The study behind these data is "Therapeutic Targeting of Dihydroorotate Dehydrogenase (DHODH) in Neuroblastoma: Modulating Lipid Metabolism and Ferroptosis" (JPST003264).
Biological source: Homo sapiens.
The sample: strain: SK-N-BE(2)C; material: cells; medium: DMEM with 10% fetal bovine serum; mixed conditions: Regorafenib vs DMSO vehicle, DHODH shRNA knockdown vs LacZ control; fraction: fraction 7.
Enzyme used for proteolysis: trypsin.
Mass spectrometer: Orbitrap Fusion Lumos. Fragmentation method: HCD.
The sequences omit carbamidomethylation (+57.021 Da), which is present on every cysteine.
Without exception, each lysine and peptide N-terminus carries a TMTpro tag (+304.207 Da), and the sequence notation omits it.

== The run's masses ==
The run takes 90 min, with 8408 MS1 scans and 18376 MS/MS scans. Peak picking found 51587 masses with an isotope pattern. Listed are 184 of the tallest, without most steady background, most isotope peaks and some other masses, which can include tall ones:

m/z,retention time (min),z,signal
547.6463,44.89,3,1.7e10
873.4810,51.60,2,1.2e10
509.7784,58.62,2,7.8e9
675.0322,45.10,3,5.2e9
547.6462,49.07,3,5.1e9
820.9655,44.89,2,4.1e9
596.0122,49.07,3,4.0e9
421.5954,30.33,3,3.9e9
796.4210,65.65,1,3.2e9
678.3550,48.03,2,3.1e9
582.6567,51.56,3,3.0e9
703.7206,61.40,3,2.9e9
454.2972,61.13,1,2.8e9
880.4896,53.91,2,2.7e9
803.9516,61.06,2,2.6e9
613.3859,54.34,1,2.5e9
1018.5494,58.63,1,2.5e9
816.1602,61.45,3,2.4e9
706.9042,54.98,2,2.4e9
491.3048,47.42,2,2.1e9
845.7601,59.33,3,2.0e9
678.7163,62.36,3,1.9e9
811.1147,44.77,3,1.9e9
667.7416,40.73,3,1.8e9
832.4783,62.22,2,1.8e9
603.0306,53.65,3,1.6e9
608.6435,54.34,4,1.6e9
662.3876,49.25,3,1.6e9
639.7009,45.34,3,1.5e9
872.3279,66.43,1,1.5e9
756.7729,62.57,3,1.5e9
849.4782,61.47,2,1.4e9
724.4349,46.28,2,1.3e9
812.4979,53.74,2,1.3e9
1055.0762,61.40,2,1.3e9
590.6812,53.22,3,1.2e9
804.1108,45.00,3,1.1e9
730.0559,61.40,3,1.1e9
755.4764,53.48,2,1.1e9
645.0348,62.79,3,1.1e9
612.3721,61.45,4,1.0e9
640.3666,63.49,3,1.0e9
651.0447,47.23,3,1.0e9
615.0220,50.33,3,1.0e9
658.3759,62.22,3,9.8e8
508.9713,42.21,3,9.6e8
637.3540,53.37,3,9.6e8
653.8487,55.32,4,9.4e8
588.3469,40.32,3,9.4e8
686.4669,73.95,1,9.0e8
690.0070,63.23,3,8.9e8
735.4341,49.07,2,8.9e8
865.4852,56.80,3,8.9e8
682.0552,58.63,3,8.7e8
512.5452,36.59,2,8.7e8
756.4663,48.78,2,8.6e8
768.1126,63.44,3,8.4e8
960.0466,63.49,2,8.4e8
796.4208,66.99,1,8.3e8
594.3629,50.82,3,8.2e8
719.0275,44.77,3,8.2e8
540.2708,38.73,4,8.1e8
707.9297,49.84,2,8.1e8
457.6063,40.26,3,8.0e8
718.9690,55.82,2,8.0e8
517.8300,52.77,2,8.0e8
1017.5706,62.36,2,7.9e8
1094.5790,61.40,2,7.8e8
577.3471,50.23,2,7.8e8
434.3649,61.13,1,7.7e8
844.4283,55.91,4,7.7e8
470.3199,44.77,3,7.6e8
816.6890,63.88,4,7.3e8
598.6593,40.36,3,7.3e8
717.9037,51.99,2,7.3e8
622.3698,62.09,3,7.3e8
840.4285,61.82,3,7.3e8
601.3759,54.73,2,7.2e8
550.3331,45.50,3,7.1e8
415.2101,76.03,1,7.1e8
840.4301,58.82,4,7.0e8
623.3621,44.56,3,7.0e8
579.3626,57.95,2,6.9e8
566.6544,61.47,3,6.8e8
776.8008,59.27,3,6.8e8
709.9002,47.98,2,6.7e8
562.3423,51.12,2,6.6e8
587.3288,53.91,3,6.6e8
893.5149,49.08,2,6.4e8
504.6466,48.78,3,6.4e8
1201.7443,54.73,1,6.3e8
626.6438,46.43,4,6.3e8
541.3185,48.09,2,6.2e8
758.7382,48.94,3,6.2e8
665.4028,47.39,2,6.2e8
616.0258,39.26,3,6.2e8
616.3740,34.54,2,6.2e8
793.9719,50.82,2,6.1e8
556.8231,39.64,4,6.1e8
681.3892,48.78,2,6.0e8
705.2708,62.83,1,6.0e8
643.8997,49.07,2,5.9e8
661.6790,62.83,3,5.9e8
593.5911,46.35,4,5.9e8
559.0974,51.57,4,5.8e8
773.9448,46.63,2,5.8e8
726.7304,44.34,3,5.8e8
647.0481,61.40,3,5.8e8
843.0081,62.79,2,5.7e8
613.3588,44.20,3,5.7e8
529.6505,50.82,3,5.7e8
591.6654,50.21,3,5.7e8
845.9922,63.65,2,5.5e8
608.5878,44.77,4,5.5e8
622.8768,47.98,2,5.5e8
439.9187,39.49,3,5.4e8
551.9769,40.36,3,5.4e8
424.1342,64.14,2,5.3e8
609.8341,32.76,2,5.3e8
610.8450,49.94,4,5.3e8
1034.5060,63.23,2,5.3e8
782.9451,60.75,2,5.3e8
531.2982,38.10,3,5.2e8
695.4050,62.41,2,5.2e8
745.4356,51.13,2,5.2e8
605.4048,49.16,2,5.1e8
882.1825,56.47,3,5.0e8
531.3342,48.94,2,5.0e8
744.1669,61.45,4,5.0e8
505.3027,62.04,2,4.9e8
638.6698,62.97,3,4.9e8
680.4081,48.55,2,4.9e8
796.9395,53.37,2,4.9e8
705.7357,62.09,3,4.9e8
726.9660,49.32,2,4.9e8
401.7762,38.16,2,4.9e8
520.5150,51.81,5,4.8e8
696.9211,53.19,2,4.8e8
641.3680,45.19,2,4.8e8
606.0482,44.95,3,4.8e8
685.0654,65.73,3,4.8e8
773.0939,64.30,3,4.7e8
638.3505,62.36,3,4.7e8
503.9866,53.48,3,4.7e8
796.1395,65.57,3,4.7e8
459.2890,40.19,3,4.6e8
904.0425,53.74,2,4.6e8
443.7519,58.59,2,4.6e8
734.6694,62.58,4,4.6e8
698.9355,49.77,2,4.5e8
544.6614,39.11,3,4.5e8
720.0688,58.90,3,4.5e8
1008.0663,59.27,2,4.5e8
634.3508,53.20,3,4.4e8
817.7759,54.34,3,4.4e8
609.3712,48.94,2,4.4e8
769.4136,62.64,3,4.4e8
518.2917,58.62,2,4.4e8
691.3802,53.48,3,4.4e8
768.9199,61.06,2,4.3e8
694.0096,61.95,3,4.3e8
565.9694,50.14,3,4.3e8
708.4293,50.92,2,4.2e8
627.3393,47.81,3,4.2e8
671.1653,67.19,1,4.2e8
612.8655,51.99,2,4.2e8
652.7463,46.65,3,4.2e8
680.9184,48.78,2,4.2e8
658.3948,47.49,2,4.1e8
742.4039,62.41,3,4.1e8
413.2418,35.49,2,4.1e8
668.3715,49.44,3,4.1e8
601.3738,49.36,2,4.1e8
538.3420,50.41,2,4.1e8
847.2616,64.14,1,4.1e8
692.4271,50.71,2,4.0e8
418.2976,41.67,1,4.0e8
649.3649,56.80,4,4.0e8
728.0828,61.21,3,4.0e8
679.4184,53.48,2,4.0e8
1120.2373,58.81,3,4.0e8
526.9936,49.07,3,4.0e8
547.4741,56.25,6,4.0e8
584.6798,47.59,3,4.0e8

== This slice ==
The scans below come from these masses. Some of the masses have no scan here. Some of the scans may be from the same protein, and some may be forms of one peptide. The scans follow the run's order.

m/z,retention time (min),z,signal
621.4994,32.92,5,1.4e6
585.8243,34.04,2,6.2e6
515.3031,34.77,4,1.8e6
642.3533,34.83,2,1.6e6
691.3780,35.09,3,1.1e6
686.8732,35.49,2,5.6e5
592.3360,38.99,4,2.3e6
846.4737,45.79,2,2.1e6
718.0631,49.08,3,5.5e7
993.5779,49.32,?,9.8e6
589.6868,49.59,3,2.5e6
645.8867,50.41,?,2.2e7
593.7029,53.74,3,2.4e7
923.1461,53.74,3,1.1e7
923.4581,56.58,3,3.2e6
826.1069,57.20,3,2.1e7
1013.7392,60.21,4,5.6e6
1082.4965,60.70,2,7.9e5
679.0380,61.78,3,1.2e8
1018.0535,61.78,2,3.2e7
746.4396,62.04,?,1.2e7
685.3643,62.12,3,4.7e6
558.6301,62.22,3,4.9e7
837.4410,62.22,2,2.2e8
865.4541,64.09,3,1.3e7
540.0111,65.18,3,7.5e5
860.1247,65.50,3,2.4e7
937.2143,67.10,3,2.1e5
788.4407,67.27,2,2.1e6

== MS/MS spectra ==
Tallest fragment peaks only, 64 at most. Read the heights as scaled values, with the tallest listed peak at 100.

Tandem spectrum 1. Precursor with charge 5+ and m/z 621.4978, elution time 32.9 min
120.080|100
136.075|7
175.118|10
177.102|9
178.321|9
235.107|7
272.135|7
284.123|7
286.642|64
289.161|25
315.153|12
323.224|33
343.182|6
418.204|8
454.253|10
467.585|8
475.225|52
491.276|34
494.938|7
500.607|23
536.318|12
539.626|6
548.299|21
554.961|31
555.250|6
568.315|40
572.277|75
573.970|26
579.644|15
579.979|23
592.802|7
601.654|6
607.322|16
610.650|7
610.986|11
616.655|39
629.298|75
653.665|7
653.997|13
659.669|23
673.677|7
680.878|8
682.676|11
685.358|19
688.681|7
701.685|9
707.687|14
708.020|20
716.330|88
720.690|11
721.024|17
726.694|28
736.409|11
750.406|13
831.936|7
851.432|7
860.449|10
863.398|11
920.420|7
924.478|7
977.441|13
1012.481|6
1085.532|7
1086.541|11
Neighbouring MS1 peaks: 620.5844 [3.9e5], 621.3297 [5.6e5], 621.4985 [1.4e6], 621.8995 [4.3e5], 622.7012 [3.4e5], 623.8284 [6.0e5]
Plausible peptides: no confident match

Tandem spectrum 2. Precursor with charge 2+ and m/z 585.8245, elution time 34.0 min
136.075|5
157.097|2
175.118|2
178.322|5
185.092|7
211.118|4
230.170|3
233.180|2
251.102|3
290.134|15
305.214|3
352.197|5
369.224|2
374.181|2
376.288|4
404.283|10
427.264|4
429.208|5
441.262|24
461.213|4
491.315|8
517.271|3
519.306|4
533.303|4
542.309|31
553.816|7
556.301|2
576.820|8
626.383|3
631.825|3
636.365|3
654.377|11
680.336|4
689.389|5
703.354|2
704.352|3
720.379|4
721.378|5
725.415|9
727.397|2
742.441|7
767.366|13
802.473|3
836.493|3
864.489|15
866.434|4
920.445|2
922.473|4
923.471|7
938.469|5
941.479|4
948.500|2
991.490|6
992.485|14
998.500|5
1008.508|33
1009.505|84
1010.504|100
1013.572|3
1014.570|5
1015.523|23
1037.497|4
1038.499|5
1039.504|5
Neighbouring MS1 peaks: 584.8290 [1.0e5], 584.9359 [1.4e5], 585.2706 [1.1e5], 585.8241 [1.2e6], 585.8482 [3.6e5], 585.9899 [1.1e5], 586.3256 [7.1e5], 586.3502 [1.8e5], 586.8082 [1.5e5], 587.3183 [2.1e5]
Plausible peptides:
  VSYARPSS [99%]
Marked peaks:
  290.134 y3
  517.271 y5
  680.336 y6
  767.366 y7
  404.283 b1
  491.315 b2
  654.377 b3
  725.415 b4
  441.262 b5 2+
  533.303 b7 2+
  429.208 y4-NH3
  636.365 b3-H2O
  864.489 b5-NH3
  376.288 a1
  626.383 a3
  576.820 parent-H2O 2+
  136.075 imm Y
  305.214 tag ion

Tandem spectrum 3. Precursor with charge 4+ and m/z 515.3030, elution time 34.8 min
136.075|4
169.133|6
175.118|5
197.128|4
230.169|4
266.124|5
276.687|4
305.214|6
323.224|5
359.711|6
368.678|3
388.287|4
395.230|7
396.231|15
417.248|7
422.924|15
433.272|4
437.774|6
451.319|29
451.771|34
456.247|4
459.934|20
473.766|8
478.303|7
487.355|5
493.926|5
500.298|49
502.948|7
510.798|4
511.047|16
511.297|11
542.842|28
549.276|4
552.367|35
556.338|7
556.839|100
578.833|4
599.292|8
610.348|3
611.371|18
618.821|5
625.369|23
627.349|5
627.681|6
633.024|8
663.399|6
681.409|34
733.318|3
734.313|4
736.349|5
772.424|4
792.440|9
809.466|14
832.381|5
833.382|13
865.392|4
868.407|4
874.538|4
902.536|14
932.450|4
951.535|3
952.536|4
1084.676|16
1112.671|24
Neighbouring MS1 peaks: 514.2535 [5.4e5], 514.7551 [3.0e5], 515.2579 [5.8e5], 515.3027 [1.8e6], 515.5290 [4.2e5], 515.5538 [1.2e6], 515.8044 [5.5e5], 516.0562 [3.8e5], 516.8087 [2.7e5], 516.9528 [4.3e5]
Plausible peptides:
  RQEALPLHQETK [99%]
Marked peaks:
  451.319 y1
  552.367 y2
  276.687 y2 2+
  681.409 y3
  809.466 y4
  473.766 y5 2+
  578.833 y7 2+
  359.711 b3 2+
  395.230 b4 2+
  902.536 b5
  451.771 b5 2+
  500.298 b6 2+
  1112.671 b7
  556.839 b7 2+
  625.369 b8 2+
  417.248 b8 3+
  459.934 b9 3+
  502.948 b10 3+
  663.399 y3-H2O
  792.440 y4-NH3
  396.231 y4-H2O 2+
  772.424 b4-NH3
  874.538 a5
  1084.676 a7
  510.798 parent-H2O 4+
  511.047 parent-NH3 4+
  266.124 internal HQ
  305.214 tag ion
  511.297 parent-NH3 4+ 13C

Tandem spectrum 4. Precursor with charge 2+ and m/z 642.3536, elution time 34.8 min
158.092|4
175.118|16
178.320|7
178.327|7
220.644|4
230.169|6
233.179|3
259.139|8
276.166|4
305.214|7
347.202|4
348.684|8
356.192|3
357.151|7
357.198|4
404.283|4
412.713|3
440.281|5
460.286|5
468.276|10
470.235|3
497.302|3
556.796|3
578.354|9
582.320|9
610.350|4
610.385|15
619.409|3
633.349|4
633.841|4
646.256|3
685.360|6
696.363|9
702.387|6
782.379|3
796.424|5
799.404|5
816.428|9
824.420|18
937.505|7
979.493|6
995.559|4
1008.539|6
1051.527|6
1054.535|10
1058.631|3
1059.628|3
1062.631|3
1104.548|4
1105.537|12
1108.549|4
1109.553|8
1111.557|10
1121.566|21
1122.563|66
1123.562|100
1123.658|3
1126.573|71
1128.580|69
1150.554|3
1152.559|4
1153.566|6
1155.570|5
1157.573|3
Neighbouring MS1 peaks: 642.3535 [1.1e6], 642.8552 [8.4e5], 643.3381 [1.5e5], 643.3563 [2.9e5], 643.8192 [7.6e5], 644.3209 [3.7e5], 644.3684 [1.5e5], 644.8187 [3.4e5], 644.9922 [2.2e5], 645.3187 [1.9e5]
Plausible peptides:
  YNNQLATR [99%]
Marked peaks:
  175.118 y1
  276.166 y2
  347.202 y3
  460.286 y4
  702.387 y6
  816.428 y7
  468.276 b1
  582.320 b2
  696.363 b3
  824.420 b4
  937.505 b5
  1008.539 b6
  158.092 y1-NH3
  259.139 y2-NH3
  685.360 y6-NH3
  799.404 y7-NH3
  440.281 a1
  796.424 a4
  633.349 parent-H2O 2+
  633.841 parent-NH3 2+
  356.192 internal NQL
  357.151 internal NNQ
  470.235 internal NNQL
  305.214 tag ion

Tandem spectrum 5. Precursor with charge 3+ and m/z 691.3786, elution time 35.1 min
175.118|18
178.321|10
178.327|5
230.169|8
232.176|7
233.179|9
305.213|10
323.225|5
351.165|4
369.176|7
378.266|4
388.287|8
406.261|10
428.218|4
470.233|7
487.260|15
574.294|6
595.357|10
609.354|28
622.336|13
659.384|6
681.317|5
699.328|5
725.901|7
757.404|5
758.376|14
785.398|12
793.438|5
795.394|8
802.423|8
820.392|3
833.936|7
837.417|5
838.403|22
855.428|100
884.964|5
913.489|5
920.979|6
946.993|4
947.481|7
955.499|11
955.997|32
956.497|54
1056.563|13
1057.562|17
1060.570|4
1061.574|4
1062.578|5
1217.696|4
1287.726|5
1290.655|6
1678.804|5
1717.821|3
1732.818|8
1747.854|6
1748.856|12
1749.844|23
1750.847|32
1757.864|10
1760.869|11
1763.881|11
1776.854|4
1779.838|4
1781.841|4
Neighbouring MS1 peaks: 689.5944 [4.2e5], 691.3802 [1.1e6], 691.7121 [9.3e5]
Plausible peptides:
  TSEYKPPSSPSQR [99%]
Marked peaks:
  175.118 y1
  487.260 y4
  574.294 y5
  758.376 y7
  855.428 y8
  428.218 y8 2+
  1287.726 y9
  725.901 y10 2+
  833.936 y12 2+
  406.261 b1
  622.336 b3
  785.398 b4
  1217.696 b5
  609.354 b5 2+
  793.438 b9 2+
  470.233 y4-NH3
  837.417 y8-H2O
  838.403 y8-NH3
  378.266 a1
  757.404 a4
  369.176 internal PPSS
  305.213 tag ion

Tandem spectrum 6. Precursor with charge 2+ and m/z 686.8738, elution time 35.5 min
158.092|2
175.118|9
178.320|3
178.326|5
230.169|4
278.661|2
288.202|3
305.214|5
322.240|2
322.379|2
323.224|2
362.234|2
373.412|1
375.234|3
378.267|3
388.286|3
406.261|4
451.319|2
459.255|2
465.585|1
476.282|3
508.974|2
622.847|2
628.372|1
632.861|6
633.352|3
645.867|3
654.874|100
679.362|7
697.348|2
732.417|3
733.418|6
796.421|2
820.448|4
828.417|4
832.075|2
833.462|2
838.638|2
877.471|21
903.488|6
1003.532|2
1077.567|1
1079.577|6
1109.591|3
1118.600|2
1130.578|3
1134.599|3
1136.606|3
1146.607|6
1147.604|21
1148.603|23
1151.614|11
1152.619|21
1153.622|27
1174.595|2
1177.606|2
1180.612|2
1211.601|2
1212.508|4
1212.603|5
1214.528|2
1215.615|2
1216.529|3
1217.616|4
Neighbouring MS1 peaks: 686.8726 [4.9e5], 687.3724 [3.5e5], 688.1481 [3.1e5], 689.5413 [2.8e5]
Plausible peptides:
  TM(+15.99)SGVTTSLR [90%]
Marked peaks:
  175.118 y1
  288.202 y2
  375.234 y3
  476.282 y4
  733.418 y7
  820.448 y8
  406.261 b1
  697.348 b4
  796.421 b5
  158.092 y1-NH3
  459.255 y4-NH3
  903.488 y9-CH4SO
  633.352 b4-CH4SO
  732.417 b5-CH4SO
  833.462 b6-CH4SO
  1180.612 b9-H2O
  378.267 a1
  654.874 parent-CH4SO 2+
  305.214 tag ion

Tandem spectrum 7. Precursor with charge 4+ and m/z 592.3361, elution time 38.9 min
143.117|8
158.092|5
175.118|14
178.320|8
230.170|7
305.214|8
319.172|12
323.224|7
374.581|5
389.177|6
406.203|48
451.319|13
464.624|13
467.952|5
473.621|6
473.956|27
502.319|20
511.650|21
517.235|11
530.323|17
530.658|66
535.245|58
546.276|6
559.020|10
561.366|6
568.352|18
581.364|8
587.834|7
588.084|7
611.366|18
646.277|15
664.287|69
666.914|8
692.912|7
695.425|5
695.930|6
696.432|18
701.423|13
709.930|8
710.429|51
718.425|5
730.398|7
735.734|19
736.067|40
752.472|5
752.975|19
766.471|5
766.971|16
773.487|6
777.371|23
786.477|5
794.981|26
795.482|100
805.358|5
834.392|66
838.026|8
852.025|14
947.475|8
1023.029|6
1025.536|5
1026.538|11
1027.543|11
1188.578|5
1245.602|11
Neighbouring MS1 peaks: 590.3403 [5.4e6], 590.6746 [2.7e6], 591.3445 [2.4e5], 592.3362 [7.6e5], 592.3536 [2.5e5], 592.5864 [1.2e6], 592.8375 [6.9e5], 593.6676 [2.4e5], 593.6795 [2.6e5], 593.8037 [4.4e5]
Plausible peptides:
  KRVEGPGSLGLEESGSR [99%]
Marked peaks:
  175.118 y1
  319.172 y3
  406.203 y4
  535.245 y5
  664.287 y6
  777.371 y7
  834.392 y8
  947.475 y9
  1188.578 y12
  1245.602 y13
  561.366 b4 2+
  374.581 b4 3+
  666.914 b7 2+
  710.429 b8 2+
  473.956 b8 3+
  766.971 b9 2+
  511.650 b9 3+
  795.482 b10 2+
  530.658 b10 3+
  852.025 b11 2+
  568.352 b11 3+
  611.366 b12 3+
  158.092 y1-NH3
  389.177 y4-NH3
  517.235 y5-H2O
  646.277 y6-H2O
  581.364 b5-NH3 2+
  701.423 b8-H2O 2+
  786.477 b10-H2O 2+
  587.834 parent-H2O 4+
  588.084 parent-NH3 4+
  305.214 tag ion

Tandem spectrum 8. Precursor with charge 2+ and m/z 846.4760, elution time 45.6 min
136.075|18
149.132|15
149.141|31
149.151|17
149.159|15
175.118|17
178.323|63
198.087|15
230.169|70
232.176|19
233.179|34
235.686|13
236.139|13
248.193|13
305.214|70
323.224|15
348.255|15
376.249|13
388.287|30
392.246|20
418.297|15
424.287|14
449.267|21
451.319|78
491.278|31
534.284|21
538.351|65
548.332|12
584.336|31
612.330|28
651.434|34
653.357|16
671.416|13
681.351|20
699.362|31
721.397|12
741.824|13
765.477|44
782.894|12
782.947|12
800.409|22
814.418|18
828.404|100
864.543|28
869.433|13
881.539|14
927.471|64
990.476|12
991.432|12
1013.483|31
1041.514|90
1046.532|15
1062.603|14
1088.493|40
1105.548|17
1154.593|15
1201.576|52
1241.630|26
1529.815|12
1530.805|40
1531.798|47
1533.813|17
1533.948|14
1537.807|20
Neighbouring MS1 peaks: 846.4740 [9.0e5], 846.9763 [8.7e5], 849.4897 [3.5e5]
Plausible peptides:
  SGYSEVNLSK [99%]
Marked peaks:
  451.319 y1
  538.351 y2
  651.434 y3
  765.477 y4
  864.543 y5
  392.246 b1
  449.267 b2
  612.330 b3
  699.362 b4
  828.404 b5
  927.471 b6
  1041.514 b7
  1154.593 b8
  1241.630 b9
  1062.603 y7-H2O
  681.351 b4-H2O
  584.336 a3
  800.409 a5
  136.075 imm Y
  305.214 tag ion

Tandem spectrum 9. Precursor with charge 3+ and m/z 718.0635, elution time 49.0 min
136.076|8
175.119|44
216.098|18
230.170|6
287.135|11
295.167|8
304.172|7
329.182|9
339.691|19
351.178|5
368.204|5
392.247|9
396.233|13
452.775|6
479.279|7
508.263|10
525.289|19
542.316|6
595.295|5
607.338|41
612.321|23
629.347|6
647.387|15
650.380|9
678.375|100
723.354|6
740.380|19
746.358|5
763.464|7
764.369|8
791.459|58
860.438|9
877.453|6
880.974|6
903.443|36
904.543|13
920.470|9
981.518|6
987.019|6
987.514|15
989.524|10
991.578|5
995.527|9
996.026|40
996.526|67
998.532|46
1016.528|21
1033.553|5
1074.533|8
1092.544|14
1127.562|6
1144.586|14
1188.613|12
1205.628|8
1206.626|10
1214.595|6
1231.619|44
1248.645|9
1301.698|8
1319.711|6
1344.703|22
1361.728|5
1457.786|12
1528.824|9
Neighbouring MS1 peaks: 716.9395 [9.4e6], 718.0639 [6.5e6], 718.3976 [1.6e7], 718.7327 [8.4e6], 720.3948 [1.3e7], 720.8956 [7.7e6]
Plausible peptides:
  SSQALLSQLYQSPNRR [99%]
Marked peaks:
  175.119 y1
  542.316 y4
  629.347 y5
  920.470 y7
  1033.553 y8
  1248.645 y10
  1361.728 y11
  880.974 y15 2+
  392.247 b1
  479.279 b2
  607.338 b3
  678.375 b4
  791.459 b5
  904.543 b6
  991.578 b7
  525.289 y4-NH3
  612.321 y5-NH3
  740.380 y6-NH3
  903.443 y7-NH3
  1016.528 y8-NH3
  1144.586 y9-NH3
  1231.619 y10-NH3
  1344.703 y11-NH3
  1457.786 y12-NH3
  1528.824 y13-NH3
  650.380 a4
  763.464 a5
  216.098 internal SQ
  287.135 internal SQA
  329.182 internal LSQ
  368.204 internal PNR
  136.076 imm Y

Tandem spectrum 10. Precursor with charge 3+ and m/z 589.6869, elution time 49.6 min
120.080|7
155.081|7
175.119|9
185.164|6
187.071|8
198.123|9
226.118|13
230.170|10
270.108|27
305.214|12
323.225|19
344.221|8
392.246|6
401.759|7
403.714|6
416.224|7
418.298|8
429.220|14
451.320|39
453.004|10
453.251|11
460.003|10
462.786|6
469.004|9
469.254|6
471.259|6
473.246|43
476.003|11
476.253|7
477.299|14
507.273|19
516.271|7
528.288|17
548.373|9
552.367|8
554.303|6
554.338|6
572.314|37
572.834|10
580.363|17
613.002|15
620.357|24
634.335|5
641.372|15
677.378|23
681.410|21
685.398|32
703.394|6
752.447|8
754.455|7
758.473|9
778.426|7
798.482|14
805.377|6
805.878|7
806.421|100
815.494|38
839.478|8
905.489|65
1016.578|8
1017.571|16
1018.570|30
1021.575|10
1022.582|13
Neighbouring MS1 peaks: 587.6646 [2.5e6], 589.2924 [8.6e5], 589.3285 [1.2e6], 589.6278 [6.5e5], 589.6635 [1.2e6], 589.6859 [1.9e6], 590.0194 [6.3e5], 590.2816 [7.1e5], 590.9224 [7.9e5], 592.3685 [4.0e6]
Plausible peptides:
  TALPAGLSATEK [99%]
Marked peaks:
  451.320 y1
  580.363 y2
  681.410 y3
  752.447 y4
  839.478 y5
  477.299 b2
  758.473 b5
  815.494 b6
  305.214 tag ion

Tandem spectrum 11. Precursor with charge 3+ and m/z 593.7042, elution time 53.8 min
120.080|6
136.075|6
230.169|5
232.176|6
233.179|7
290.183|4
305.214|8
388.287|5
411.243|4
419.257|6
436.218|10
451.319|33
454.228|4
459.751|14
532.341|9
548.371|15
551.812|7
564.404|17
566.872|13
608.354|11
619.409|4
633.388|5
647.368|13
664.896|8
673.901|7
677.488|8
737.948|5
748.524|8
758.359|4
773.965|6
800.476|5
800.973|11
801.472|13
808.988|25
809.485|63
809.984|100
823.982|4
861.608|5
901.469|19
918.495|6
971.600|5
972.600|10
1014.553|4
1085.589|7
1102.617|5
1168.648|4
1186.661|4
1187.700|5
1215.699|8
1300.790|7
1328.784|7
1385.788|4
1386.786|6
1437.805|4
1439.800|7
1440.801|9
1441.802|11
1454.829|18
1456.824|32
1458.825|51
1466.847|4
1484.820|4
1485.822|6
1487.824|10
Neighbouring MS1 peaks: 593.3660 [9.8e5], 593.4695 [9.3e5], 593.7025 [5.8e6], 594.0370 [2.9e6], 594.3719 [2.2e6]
Plausible peptides:
  NLDRDIALLK [99%]
Marked peaks:
  451.319 y1
  564.404 y2
  677.488 y3
  748.524 y4
  861.608 y5
  566.872 y7 2+
  419.257 b1
  532.341 b2
  647.368 b3
  918.495 b5
  459.751 b5 2+
  1102.617 b7
  551.812 b7 2+
  1215.699 b8
  608.354 b8 2+
  1328.784 b9
  664.896 b9 2+
  901.469 b5-NH3
  1014.553 b6-NH3
  1085.589 b7-NH3
  1187.700 a8
  1300.790 a9
  305.214 tag ion

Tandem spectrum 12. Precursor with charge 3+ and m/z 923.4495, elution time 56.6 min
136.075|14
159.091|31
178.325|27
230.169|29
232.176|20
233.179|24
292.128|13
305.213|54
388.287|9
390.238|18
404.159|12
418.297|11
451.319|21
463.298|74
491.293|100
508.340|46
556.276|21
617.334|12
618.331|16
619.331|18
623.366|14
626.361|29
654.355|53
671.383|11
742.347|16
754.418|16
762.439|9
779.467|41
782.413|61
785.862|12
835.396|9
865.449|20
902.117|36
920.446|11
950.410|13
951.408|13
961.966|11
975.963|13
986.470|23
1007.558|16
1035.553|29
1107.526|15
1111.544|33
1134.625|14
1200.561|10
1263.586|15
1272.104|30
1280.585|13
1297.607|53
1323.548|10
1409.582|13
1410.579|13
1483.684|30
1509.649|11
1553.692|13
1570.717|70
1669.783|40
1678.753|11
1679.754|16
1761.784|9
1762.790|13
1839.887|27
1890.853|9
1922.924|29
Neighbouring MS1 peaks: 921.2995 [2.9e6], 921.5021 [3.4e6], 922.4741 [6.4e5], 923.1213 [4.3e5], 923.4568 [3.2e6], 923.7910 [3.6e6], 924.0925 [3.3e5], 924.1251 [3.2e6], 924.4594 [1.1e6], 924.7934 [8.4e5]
Plausible peptides:
  WYQM(+15.99)GIVSWGEGCDRDGK [99%]
Marked peaks:
  451.319 y1
  508.340 y2
  623.366 y3
  779.467 y4
  390.238 y4 2+
  1111.544 y7
  556.276 y7 2+
  1297.607 y9
  1483.684 y10
  742.347 y10 2+
  1570.717 y11
  785.862 y11 2+
  1669.783 y12
  835.396 y12 2+
  1839.887 y14
  920.446 y14 2+
  491.293 b1
  654.355 b2
  782.413 b3
  986.470 b5
  762.439 y4-NH3
  1280.585 y9-NH3
  1553.692 y11-NH3
  1922.924 y15-CH4SO
  865.449 b4-CH4SO
  1035.553 b6-CH4SO
  1134.625 b7-CH4SO
  463.298 a1
  626.361 a2
  754.418 a3
  902.117 parent-CH4SO 3+
  292.128 internal YQ
  136.075 imm Y
  159.091 imm W
  305.213 tag ion

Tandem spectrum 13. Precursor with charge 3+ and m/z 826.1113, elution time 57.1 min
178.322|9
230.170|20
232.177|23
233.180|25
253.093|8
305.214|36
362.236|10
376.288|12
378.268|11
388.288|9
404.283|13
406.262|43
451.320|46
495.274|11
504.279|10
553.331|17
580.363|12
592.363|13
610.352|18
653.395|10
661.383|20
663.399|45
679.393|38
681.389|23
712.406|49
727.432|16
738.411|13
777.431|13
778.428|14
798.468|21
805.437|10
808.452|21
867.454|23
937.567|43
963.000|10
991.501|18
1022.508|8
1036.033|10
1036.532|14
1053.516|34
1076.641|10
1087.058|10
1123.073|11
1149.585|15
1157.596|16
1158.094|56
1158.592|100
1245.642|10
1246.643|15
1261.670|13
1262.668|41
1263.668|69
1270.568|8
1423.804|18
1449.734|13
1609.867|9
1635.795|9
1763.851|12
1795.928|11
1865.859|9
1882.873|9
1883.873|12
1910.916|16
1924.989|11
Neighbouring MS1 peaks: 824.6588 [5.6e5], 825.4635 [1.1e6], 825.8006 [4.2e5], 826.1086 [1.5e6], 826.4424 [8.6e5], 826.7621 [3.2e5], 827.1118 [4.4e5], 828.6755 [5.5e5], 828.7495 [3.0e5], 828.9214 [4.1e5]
Plausible peptides:
  TFGAGEADCGLRPLFEK [99%]
Marked peaks:
  451.320 y1
  580.363 y2
  727.432 y3
  937.567 y5
  1423.804 y9
  712.406 y9 2+
  1609.867 y11
  805.437 y11 2+
  1795.928 y13
  1036.033 y16 2+
  406.262 b1
  553.331 b2
  610.352 b3
  681.389 b4
  738.411 b5
  867.454 b6
  1053.516 b8
  1270.568 b10
  1076.641 y6-NH3
  378.268 a1
  653.395 a4
  305.214 tag ion
  1036.532 y16 2+ 13C

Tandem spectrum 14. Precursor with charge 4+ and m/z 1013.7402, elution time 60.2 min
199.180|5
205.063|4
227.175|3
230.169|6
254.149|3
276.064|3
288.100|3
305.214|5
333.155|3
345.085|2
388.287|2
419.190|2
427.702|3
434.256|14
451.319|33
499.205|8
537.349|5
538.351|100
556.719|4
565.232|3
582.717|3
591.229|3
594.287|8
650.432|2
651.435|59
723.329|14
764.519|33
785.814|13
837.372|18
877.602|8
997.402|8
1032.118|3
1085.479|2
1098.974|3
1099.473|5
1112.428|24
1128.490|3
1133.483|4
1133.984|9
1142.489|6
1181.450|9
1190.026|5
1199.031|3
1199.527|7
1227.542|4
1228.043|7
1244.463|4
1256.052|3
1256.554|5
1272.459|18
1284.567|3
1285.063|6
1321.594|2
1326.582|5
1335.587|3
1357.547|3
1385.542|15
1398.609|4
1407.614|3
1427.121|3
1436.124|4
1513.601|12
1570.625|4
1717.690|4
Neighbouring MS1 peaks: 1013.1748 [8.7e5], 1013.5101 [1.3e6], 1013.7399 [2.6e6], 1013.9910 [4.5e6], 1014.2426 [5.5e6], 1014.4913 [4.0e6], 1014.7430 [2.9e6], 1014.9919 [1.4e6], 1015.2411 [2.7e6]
Plausible peptides:
  ECENCDCLQGFQLTHSLGGGTGSGM(+15.99)GTLLISK [99%]
Marked peaks:
  451.319 y1
  538.351 y2
  651.435 y3
  764.519 y4
  877.602 y5
  434.256 b1
  594.287 b2
  723.329 b3
  837.372 b4
  997.402 b5
  1112.428 b6
  1272.459 b7
  1385.542 b8
  1513.601 b9
  1570.625 b10
  1717.690 b11
  1098.974 b15 2+
  1142.489 b16 2+
  1199.031 b17 2+
  1227.542 b18 2+
  1256.052 b19 2+
  1284.567 b20 2+
  1133.483 b16-H2O 2+
  1133.984 b16-NH3 2+
  1190.026 b17-H2O 2+
  1326.582 b21-NH3 2+
  1398.609 b23-NH3 2+
  1427.121 b24-NH3 2+
  1244.463 a7
  1357.547 a8
  199.180 internal LL-CO
  205.063 internal GM(+15.99)
  227.175 internal LL
  276.064 internal CD
  333.155 internal QGF
  305.214 tag ion
  1099.473 b15 2+ 13C
  1199.527 b17 2+ 13C
  1228.043 b18 2+ 13C
  1256.554 b19 2+ 13C
  1285.063 b20 2+ 13C

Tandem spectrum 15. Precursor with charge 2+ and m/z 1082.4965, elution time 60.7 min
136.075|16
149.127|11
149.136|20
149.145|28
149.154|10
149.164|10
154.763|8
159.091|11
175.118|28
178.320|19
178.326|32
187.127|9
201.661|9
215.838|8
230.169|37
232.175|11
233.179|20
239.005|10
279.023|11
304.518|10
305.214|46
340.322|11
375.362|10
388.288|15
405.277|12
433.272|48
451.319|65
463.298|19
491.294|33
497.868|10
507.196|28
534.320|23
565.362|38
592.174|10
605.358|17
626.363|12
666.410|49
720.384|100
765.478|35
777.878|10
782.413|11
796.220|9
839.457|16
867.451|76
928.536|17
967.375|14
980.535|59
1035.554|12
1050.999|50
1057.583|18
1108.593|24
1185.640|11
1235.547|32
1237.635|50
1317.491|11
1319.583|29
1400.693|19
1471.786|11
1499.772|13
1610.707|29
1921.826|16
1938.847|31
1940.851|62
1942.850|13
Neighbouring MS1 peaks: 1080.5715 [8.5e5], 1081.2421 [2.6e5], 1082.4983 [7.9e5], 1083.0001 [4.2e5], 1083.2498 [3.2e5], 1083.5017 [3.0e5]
Against scan 12, the neutral mass is about 604.35 Da lighter. The peaks in common include scan 12's b1 and b3. Moved by the same mass: that scan's y4 to 175.118 (y1 here), y7 to 507.196 (y4 here), y14 to 1235.547 (y11 here).
Plausible peptides:
  WYQM(+15.99)GIVSWGEGCDR [90%]
Marked peaks:
  175.118 y1
  507.196 y4
  1235.547 y11
  491.294 b1
  782.413 b3
  1035.554 b6-CH4SO
  463.298 a1
  626.363 a2
  136.075 imm Y
  159.091 imm W
  305.214 tag ion

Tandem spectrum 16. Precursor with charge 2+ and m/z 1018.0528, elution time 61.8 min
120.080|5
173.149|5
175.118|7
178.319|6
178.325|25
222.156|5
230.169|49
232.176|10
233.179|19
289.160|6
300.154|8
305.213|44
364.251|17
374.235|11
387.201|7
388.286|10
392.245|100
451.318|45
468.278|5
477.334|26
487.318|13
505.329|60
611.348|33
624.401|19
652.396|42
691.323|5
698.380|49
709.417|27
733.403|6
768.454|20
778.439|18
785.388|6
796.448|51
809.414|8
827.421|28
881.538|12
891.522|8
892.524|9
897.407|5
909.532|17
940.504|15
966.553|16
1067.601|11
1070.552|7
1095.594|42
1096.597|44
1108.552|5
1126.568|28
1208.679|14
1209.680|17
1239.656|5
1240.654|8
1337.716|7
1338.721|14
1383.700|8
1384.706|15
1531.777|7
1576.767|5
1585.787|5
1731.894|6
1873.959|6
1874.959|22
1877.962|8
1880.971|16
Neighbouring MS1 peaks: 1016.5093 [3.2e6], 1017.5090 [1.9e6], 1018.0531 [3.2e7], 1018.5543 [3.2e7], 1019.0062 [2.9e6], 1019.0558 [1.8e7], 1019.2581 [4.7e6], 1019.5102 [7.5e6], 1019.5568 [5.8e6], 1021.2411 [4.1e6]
Plausible peptides:
  SLFGSIGEIESCK [99%]
Marked peaks:
  451.318 y1
  611.348 y2
  698.380 y3
  827.421 y4
  940.504 y5
  1126.568 y7
  1239.656 y8
  1383.700 y10
  392.245 b1
  505.329 b2
  652.396 b3
  709.417 b4
  796.448 b5
  909.532 b6
  966.553 b7
  1095.594 b8
  1208.679 b9
  1337.716 b10
  809.414 y4-H2O
  1108.552 y7-H2O
  487.318 b2-H2O
  778.439 b5-H2O
  891.522 b6-H2O
  364.251 a1
  477.334 a2
  624.401 a3
  768.454 a5
  881.538 a6
  1067.601 a8
  300.154 internal IGE
  120.080 imm F
  305.213 tag ion
  892.524 b6-H2O 13C
  1096.597 b8 13C
  1209.680 b9 13C

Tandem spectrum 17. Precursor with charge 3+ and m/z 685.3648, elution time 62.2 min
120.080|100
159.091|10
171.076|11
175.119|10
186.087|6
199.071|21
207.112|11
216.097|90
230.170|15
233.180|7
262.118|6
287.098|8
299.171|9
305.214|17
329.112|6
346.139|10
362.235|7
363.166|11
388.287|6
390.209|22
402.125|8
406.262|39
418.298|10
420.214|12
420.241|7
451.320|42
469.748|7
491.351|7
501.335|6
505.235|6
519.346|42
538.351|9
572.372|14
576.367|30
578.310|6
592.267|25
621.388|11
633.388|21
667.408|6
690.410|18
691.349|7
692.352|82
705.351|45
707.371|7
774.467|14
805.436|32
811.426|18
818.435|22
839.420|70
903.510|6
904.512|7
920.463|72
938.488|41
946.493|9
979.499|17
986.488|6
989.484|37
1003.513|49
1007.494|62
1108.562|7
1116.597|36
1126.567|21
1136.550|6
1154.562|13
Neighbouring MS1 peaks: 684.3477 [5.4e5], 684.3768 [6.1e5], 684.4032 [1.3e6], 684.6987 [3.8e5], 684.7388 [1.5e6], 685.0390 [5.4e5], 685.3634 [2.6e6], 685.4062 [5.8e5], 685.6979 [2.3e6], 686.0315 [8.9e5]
Plausible peptides:
  DTGNFVIGQILSDQSR [99%]
Marked peaks:
  175.119 y1
  390.209 y3
  505.235 y4
  592.267 y5
  705.351 y6
  818.435 y7
  946.493 y8
  1003.513 y9
  1116.597 y10
  420.241 b1
  578.310 b3
  692.352 b4
  839.420 b5
  938.488 b6
  986.488 y9-NH3
  811.426 a5
  186.087 internal GQ
  216.097 internal QS
  262.118 internal NF
  299.171 internal IGQ
  120.080 imm F
  305.214 tag ion

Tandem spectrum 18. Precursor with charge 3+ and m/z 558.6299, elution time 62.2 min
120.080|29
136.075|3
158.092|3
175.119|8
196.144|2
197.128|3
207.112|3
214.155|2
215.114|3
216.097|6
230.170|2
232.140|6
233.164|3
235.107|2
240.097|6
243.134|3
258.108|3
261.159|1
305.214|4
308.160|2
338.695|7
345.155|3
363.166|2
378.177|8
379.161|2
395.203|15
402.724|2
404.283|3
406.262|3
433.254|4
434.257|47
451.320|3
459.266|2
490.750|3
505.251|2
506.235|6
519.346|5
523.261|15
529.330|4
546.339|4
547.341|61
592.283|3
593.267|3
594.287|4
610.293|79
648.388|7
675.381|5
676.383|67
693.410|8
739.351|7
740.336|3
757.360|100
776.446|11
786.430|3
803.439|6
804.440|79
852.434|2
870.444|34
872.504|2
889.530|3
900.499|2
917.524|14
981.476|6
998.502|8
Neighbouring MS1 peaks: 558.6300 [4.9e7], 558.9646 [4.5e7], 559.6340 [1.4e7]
Plausible peptides:
  ELEQLFSQYGR [99%]
Marked peaks:
  175.119 y1
  232.140 y2
  395.203 y3
  523.261 y4
  610.293 y5
  757.360 y6
  870.444 y7
  998.502 y8
  434.257 b1
  547.341 b2
  676.383 b3
  804.440 b4
  917.524 b5
  158.092 y1-NH3
  215.114 y2-NH3
  378.177 y3-NH3
  505.251 y4-H2O
  506.235 y4-NH3
  592.283 y5-H2O
  593.267 y5-NH3
  739.351 y6-H2O
  740.336 y6-NH3
  852.434 y7-H2O
  981.476 y8-NH3
  490.750 y8-H2O 2+
  529.330 b2-H2O
  786.430 b4-H2O
  900.499 b5-NH3
  406.262 a1
  519.346 a2
  648.388 a3
  776.446 a4
  889.530 a5
  207.112 internal FS-CO
  216.097 internal SQ
  233.164 internal LF-CO
  235.107 internal FS
  240.097 internal EQ-H2O
  243.134 internal LE
  258.108 internal EQ
  261.159 internal LF
  345.155 internal FSQ-H2O
  363.166 internal FSQ
  379.161 internal SQY
  120.080 imm F
  136.075 imm Y
  305.214 tag ion

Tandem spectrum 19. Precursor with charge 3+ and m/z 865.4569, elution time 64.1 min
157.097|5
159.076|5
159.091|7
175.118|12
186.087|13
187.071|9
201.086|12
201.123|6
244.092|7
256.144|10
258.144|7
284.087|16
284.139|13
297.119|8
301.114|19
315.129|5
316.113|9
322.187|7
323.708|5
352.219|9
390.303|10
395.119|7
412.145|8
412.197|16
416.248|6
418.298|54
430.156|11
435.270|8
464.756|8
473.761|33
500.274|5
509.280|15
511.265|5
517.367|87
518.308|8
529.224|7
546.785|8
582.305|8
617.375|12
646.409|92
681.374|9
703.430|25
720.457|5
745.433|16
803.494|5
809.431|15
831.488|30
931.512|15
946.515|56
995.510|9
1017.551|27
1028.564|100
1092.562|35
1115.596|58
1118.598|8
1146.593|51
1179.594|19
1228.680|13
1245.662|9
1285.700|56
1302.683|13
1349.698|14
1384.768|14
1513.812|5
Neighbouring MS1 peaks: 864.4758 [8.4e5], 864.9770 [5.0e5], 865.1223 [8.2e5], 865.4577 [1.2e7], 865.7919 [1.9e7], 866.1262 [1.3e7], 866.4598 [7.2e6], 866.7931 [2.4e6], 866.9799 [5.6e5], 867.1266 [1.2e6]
Plausible peptides:
  IVEGQDAEVGLSPWQVM(+15.99)LFR [99%]
Marked peaks:
  175.118 y1
  322.187 y2
  435.270 y3
  582.305 y4
  681.374 y5
  809.431 y6
  995.510 y7
  1092.562 y8
  546.785 y8 2+
  1179.594 y9
  1349.698 y11
  418.298 b1
  517.367 b2
  646.409 b3
  703.430 b4
  831.488 b5
  946.515 b6
  1017.551 b7
  1146.593 b8
  1245.662 b9
  1302.683 b10
  518.308 y4-CH4SO
  617.375 y5-CH4SO
  745.433 y6-CH4SO
  931.512 y7-CH4SO
  1028.564 y8-CH4SO
  1115.596 y9-CH4SO
  1228.680 y10-CH4SO
  1285.700 y11-CH4SO
  1384.768 y12-CH4SO
  1513.812 y13-CH4SO
  390.303 a1
  803.494 a5
  1118.598 a8
  157.097 internal VG
  159.076 internal EG-CO
  186.087 internal GQ
  187.071 internal EG
  201.086 internal AE
  201.123 internal LS
  244.092 internal QD
  256.144 internal PW-CO
  258.144 internal GLS
  284.139 internal PW
  297.119 internal EGQ-H2O
  301.114 internal GQD
  315.129 internal EGQ
  316.113 internal DAE
  412.197 internal PWQ
  430.156 internal EGQD
  511.265 internal PWQV
  159.091 imm W

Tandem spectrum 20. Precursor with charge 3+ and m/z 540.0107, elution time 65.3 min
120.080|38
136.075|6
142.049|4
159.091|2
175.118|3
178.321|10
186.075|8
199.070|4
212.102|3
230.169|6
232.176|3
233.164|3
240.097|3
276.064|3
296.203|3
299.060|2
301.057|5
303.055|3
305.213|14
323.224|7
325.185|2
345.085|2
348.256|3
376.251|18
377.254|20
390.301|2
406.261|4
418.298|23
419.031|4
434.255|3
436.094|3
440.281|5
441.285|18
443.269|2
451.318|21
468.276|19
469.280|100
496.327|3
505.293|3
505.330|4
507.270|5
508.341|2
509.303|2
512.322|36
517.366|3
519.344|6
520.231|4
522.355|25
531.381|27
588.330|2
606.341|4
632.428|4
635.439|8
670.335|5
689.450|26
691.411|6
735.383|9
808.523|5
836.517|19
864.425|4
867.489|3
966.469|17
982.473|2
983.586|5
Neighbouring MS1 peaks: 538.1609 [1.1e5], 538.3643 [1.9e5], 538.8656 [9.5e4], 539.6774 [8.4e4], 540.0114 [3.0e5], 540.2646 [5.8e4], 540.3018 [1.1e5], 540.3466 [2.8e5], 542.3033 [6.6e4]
Plausible peptides:
  TLLGFFLAK [99%]
Marked peaks:
  451.318 y1
  522.355 y2
  635.439 y3
  406.261 b1
  519.344 b2
  632.428 b3
  689.450 b4
  836.517 b5
  983.586 b6
  505.330 y2-NH3
  808.523 a5
  120.080 imm F
  305.213 tag ion

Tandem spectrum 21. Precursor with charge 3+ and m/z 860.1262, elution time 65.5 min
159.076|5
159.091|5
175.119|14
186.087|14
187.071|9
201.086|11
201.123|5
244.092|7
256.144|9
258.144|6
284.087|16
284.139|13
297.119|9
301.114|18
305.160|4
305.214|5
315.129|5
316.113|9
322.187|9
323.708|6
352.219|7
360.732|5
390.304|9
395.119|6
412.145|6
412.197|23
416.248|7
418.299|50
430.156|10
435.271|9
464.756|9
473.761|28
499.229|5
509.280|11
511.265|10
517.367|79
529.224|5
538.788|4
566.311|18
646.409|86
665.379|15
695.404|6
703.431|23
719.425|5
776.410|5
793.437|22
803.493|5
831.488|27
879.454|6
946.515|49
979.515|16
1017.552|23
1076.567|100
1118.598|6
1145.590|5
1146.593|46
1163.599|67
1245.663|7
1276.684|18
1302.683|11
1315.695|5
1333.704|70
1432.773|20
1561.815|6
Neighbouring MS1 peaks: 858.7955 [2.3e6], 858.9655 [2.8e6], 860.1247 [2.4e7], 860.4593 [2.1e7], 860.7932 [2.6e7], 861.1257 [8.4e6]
Compared with scan 19, this peptide measures about 15.99 Da lighter. Shared peaks include that scan's b6, b7, b8, b9, b10, y1, y2 and y3. Moved by the same mass: that scan's y4 to 566.311, y5 to 665.379, y6 to 793.437, y7 to 979.515, y8 to 1076.567.
Plausible peptides:
  IVEGQDAEVGLSPWQVMLFR [99%]
Marked peaks:
  175.119 y1
  322.187 y2
  435.271 y3
  566.311 y4
  665.379 y5
  793.437 y6
  979.515 y7
  1076.567 y8
  538.788 y8 2+
  1163.599 y9
  1276.684 y10
  1333.704 y11
  1432.773 y12
  1561.815 y13
  418.299 b1
  517.367 b2
  646.409 b3
  703.431 b4
  831.488 b5
  946.515 b6
  1017.552 b7
  1146.593 b8
  1245.663 b9
  1302.683 b10
  305.160 y2-NH3
  776.410 y6-NH3
  1145.590 y9-H2O
  1315.695 y11-H2O
  390.304 a1
  803.493 a5
  1118.598 a8
  159.076 internal EG-CO
  186.087 internal GQ
  187.071 internal EG
  201.086 internal AE
  201.123 internal LS
  244.092 internal QD
  256.144 internal PW-CO
  258.144 internal GLS
  284.139 internal PW
  297.119 internal EGQ-H2O
  301.114 internal GQD
  315.129 internal EGQ
  316.113 internal DAE
  412.197 internal PWQ
  430.156 internal EGQD
  499.229 internal SPWQ
  511.265 internal PWQV
  159.091 imm W
  305.214 tag ion

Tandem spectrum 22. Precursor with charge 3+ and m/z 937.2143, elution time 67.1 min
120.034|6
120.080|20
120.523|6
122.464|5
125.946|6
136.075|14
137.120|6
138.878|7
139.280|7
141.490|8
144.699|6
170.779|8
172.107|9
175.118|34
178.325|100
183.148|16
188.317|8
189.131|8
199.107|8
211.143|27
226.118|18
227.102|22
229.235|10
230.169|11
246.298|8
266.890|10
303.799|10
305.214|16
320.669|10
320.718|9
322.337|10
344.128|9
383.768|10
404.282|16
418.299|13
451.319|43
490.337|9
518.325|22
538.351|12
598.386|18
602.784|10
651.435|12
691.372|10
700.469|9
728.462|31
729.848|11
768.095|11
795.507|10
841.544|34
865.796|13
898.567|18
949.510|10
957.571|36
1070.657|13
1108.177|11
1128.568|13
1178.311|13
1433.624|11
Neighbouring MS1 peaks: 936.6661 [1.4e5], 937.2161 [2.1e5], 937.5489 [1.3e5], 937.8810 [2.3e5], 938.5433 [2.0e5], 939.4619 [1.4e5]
Plausible peptides:
  VNPILGPQMFQPILPYVFK [99%]
Marked peaks:
  451.319 y1
  598.386 y2
  957.571 y5
  1070.657 y6
  404.282 b1
  518.325 b2
  728.462 b4
  841.544 b5
  898.567 b6
  700.469 a4
  120.080 imm F
  136.075 imm Y
  305.214 tag ion

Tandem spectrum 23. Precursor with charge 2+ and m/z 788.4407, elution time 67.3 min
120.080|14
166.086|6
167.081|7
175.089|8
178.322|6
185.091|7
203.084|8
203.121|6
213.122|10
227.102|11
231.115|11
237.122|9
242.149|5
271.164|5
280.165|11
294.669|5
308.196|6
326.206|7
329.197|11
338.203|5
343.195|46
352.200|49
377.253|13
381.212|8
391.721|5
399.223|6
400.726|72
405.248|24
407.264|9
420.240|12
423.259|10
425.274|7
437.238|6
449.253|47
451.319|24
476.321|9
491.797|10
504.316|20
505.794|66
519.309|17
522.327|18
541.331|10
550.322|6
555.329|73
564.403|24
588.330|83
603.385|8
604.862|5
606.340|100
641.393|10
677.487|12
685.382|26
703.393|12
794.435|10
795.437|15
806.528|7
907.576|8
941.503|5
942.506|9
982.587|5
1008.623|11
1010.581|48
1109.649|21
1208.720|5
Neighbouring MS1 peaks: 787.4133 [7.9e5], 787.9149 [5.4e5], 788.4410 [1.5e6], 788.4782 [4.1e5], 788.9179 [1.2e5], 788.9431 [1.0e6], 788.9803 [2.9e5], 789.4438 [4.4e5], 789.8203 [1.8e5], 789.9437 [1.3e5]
Plausible peptides:
  DVSPPPLVVMAF [99%]
Marked peaks:
  166.086 y1
  237.122 y2
  420.240 b1
  519.309 b2
  606.340 b3
  703.393 b4
  1010.581 b7
  1109.649 b8
  1208.720 b9
  588.330 b3-H2O
  685.382 b4-H2O
  982.587 a7
  308.196 internal PPL
  381.212 internal VSPP
  405.248 internal PPPL
  407.264 internal PPLV
  504.316 internal PPPLV
  603.385 internal PPPLVV
  120.080 imm F

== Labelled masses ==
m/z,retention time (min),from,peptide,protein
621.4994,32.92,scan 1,no label,-
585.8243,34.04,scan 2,VSYARPSS,ELAVL4 (or a close relative)
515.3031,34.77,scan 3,RQEALPLHQETK,KTN1
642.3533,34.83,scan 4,YNNQLATR,ITGAV
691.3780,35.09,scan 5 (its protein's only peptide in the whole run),TSEYKPPSSPSQR,KIF26B (rests on one peptide)
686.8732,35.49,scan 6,TM(+15.99)SGVTTSLR,TUBB3 (or a close relative)
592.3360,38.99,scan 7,KRVEGPGSLGLEESGSR,PPP1R8
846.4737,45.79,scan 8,SGYSEVNLSK,POLA1
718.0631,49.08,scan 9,SSQALLSQLYQSPNRR,ELAVL4
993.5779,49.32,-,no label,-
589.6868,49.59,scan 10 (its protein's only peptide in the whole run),TALPAGLSATEK,CCDC93 (rests on one peptide)
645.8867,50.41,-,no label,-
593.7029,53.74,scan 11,NLDRDIALLK,"F2 of Bos taurus, a contaminant"
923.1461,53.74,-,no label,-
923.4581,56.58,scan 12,WYQM(+15.99)GIVSWGEGCDRDGK,"F2 of Bos taurus, a contaminant"
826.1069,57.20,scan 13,TFGAGEADCGLRPLFEK,"F2 of Bos taurus, a contaminant"
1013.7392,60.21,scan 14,ECENCDCLQGFQLTHSLGGGTGSGM(+15.99)GTLLISK,TUBB3
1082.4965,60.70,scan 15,WYQM(+15.99)GIVSWGEGCDR,"F2 of Bos taurus, a contaminant"
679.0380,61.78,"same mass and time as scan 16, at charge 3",SLFGSIGEIESCK,ELAVL4 (or a close relative)
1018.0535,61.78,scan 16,SLFGSIGEIESCK,ELAVL4 (or a close relative)
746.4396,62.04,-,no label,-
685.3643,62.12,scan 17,DTGNFVIGQILSDQSR,POLA1
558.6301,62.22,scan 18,ELEQLFSQYGR,ELAVL4 (or a close relative)
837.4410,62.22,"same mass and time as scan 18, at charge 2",ELEQLFSQYGR,ELAVL4 (or a close relative)
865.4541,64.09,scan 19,IVEGQDAEVGLSPWQVM(+15.99)LFR,"F2 of Bos taurus, a contaminant"
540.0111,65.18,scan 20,TLLGFFLAK,POLA1
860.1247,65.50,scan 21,IVEGQDAEVGLSPWQVMLFR,"F2 of Bos taurus, a contaminant"
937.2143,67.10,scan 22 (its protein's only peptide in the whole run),VNPILGPQMFQPILPYVFK,IPO11 (rests on one peptide)
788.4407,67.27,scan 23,DVSPPPLVVMAF,POLA1

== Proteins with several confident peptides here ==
- Scans 2, 9, 16 and 18: 4 peptides of ELAV-like protein 4 (ELAVL4, P26378). These scans cover residues 69-81, 124-131, 152-162 and 222-237 of its 385 residues. 3 of the peptides could also come from a close relative.
- Scans 6 and 14: 2 peptides of Tubulin beta-3 chain (TUBB3, Q13509). These scans cover residues 123-154 and 232-241 of its 450 residues. 1 of the peptides could also come from a close relative.
- Scans 8, 17, 20 and 23: 4 peptides of DNA polymerase alpha catalytic subunit (POLA1, P09884). These scans cover residues 531-542, 617-625, 1090-1105 and 1444-1453 of its 1462 residues.
- Scans 11, 12, 13, 15, 19 and 21: 5 peptides of Prothrombin (F2, P00735, Bos taurus), a common contaminant. These scans cover residues 331-347, 367-386, 461-470 and 585-602 of its 625 residues.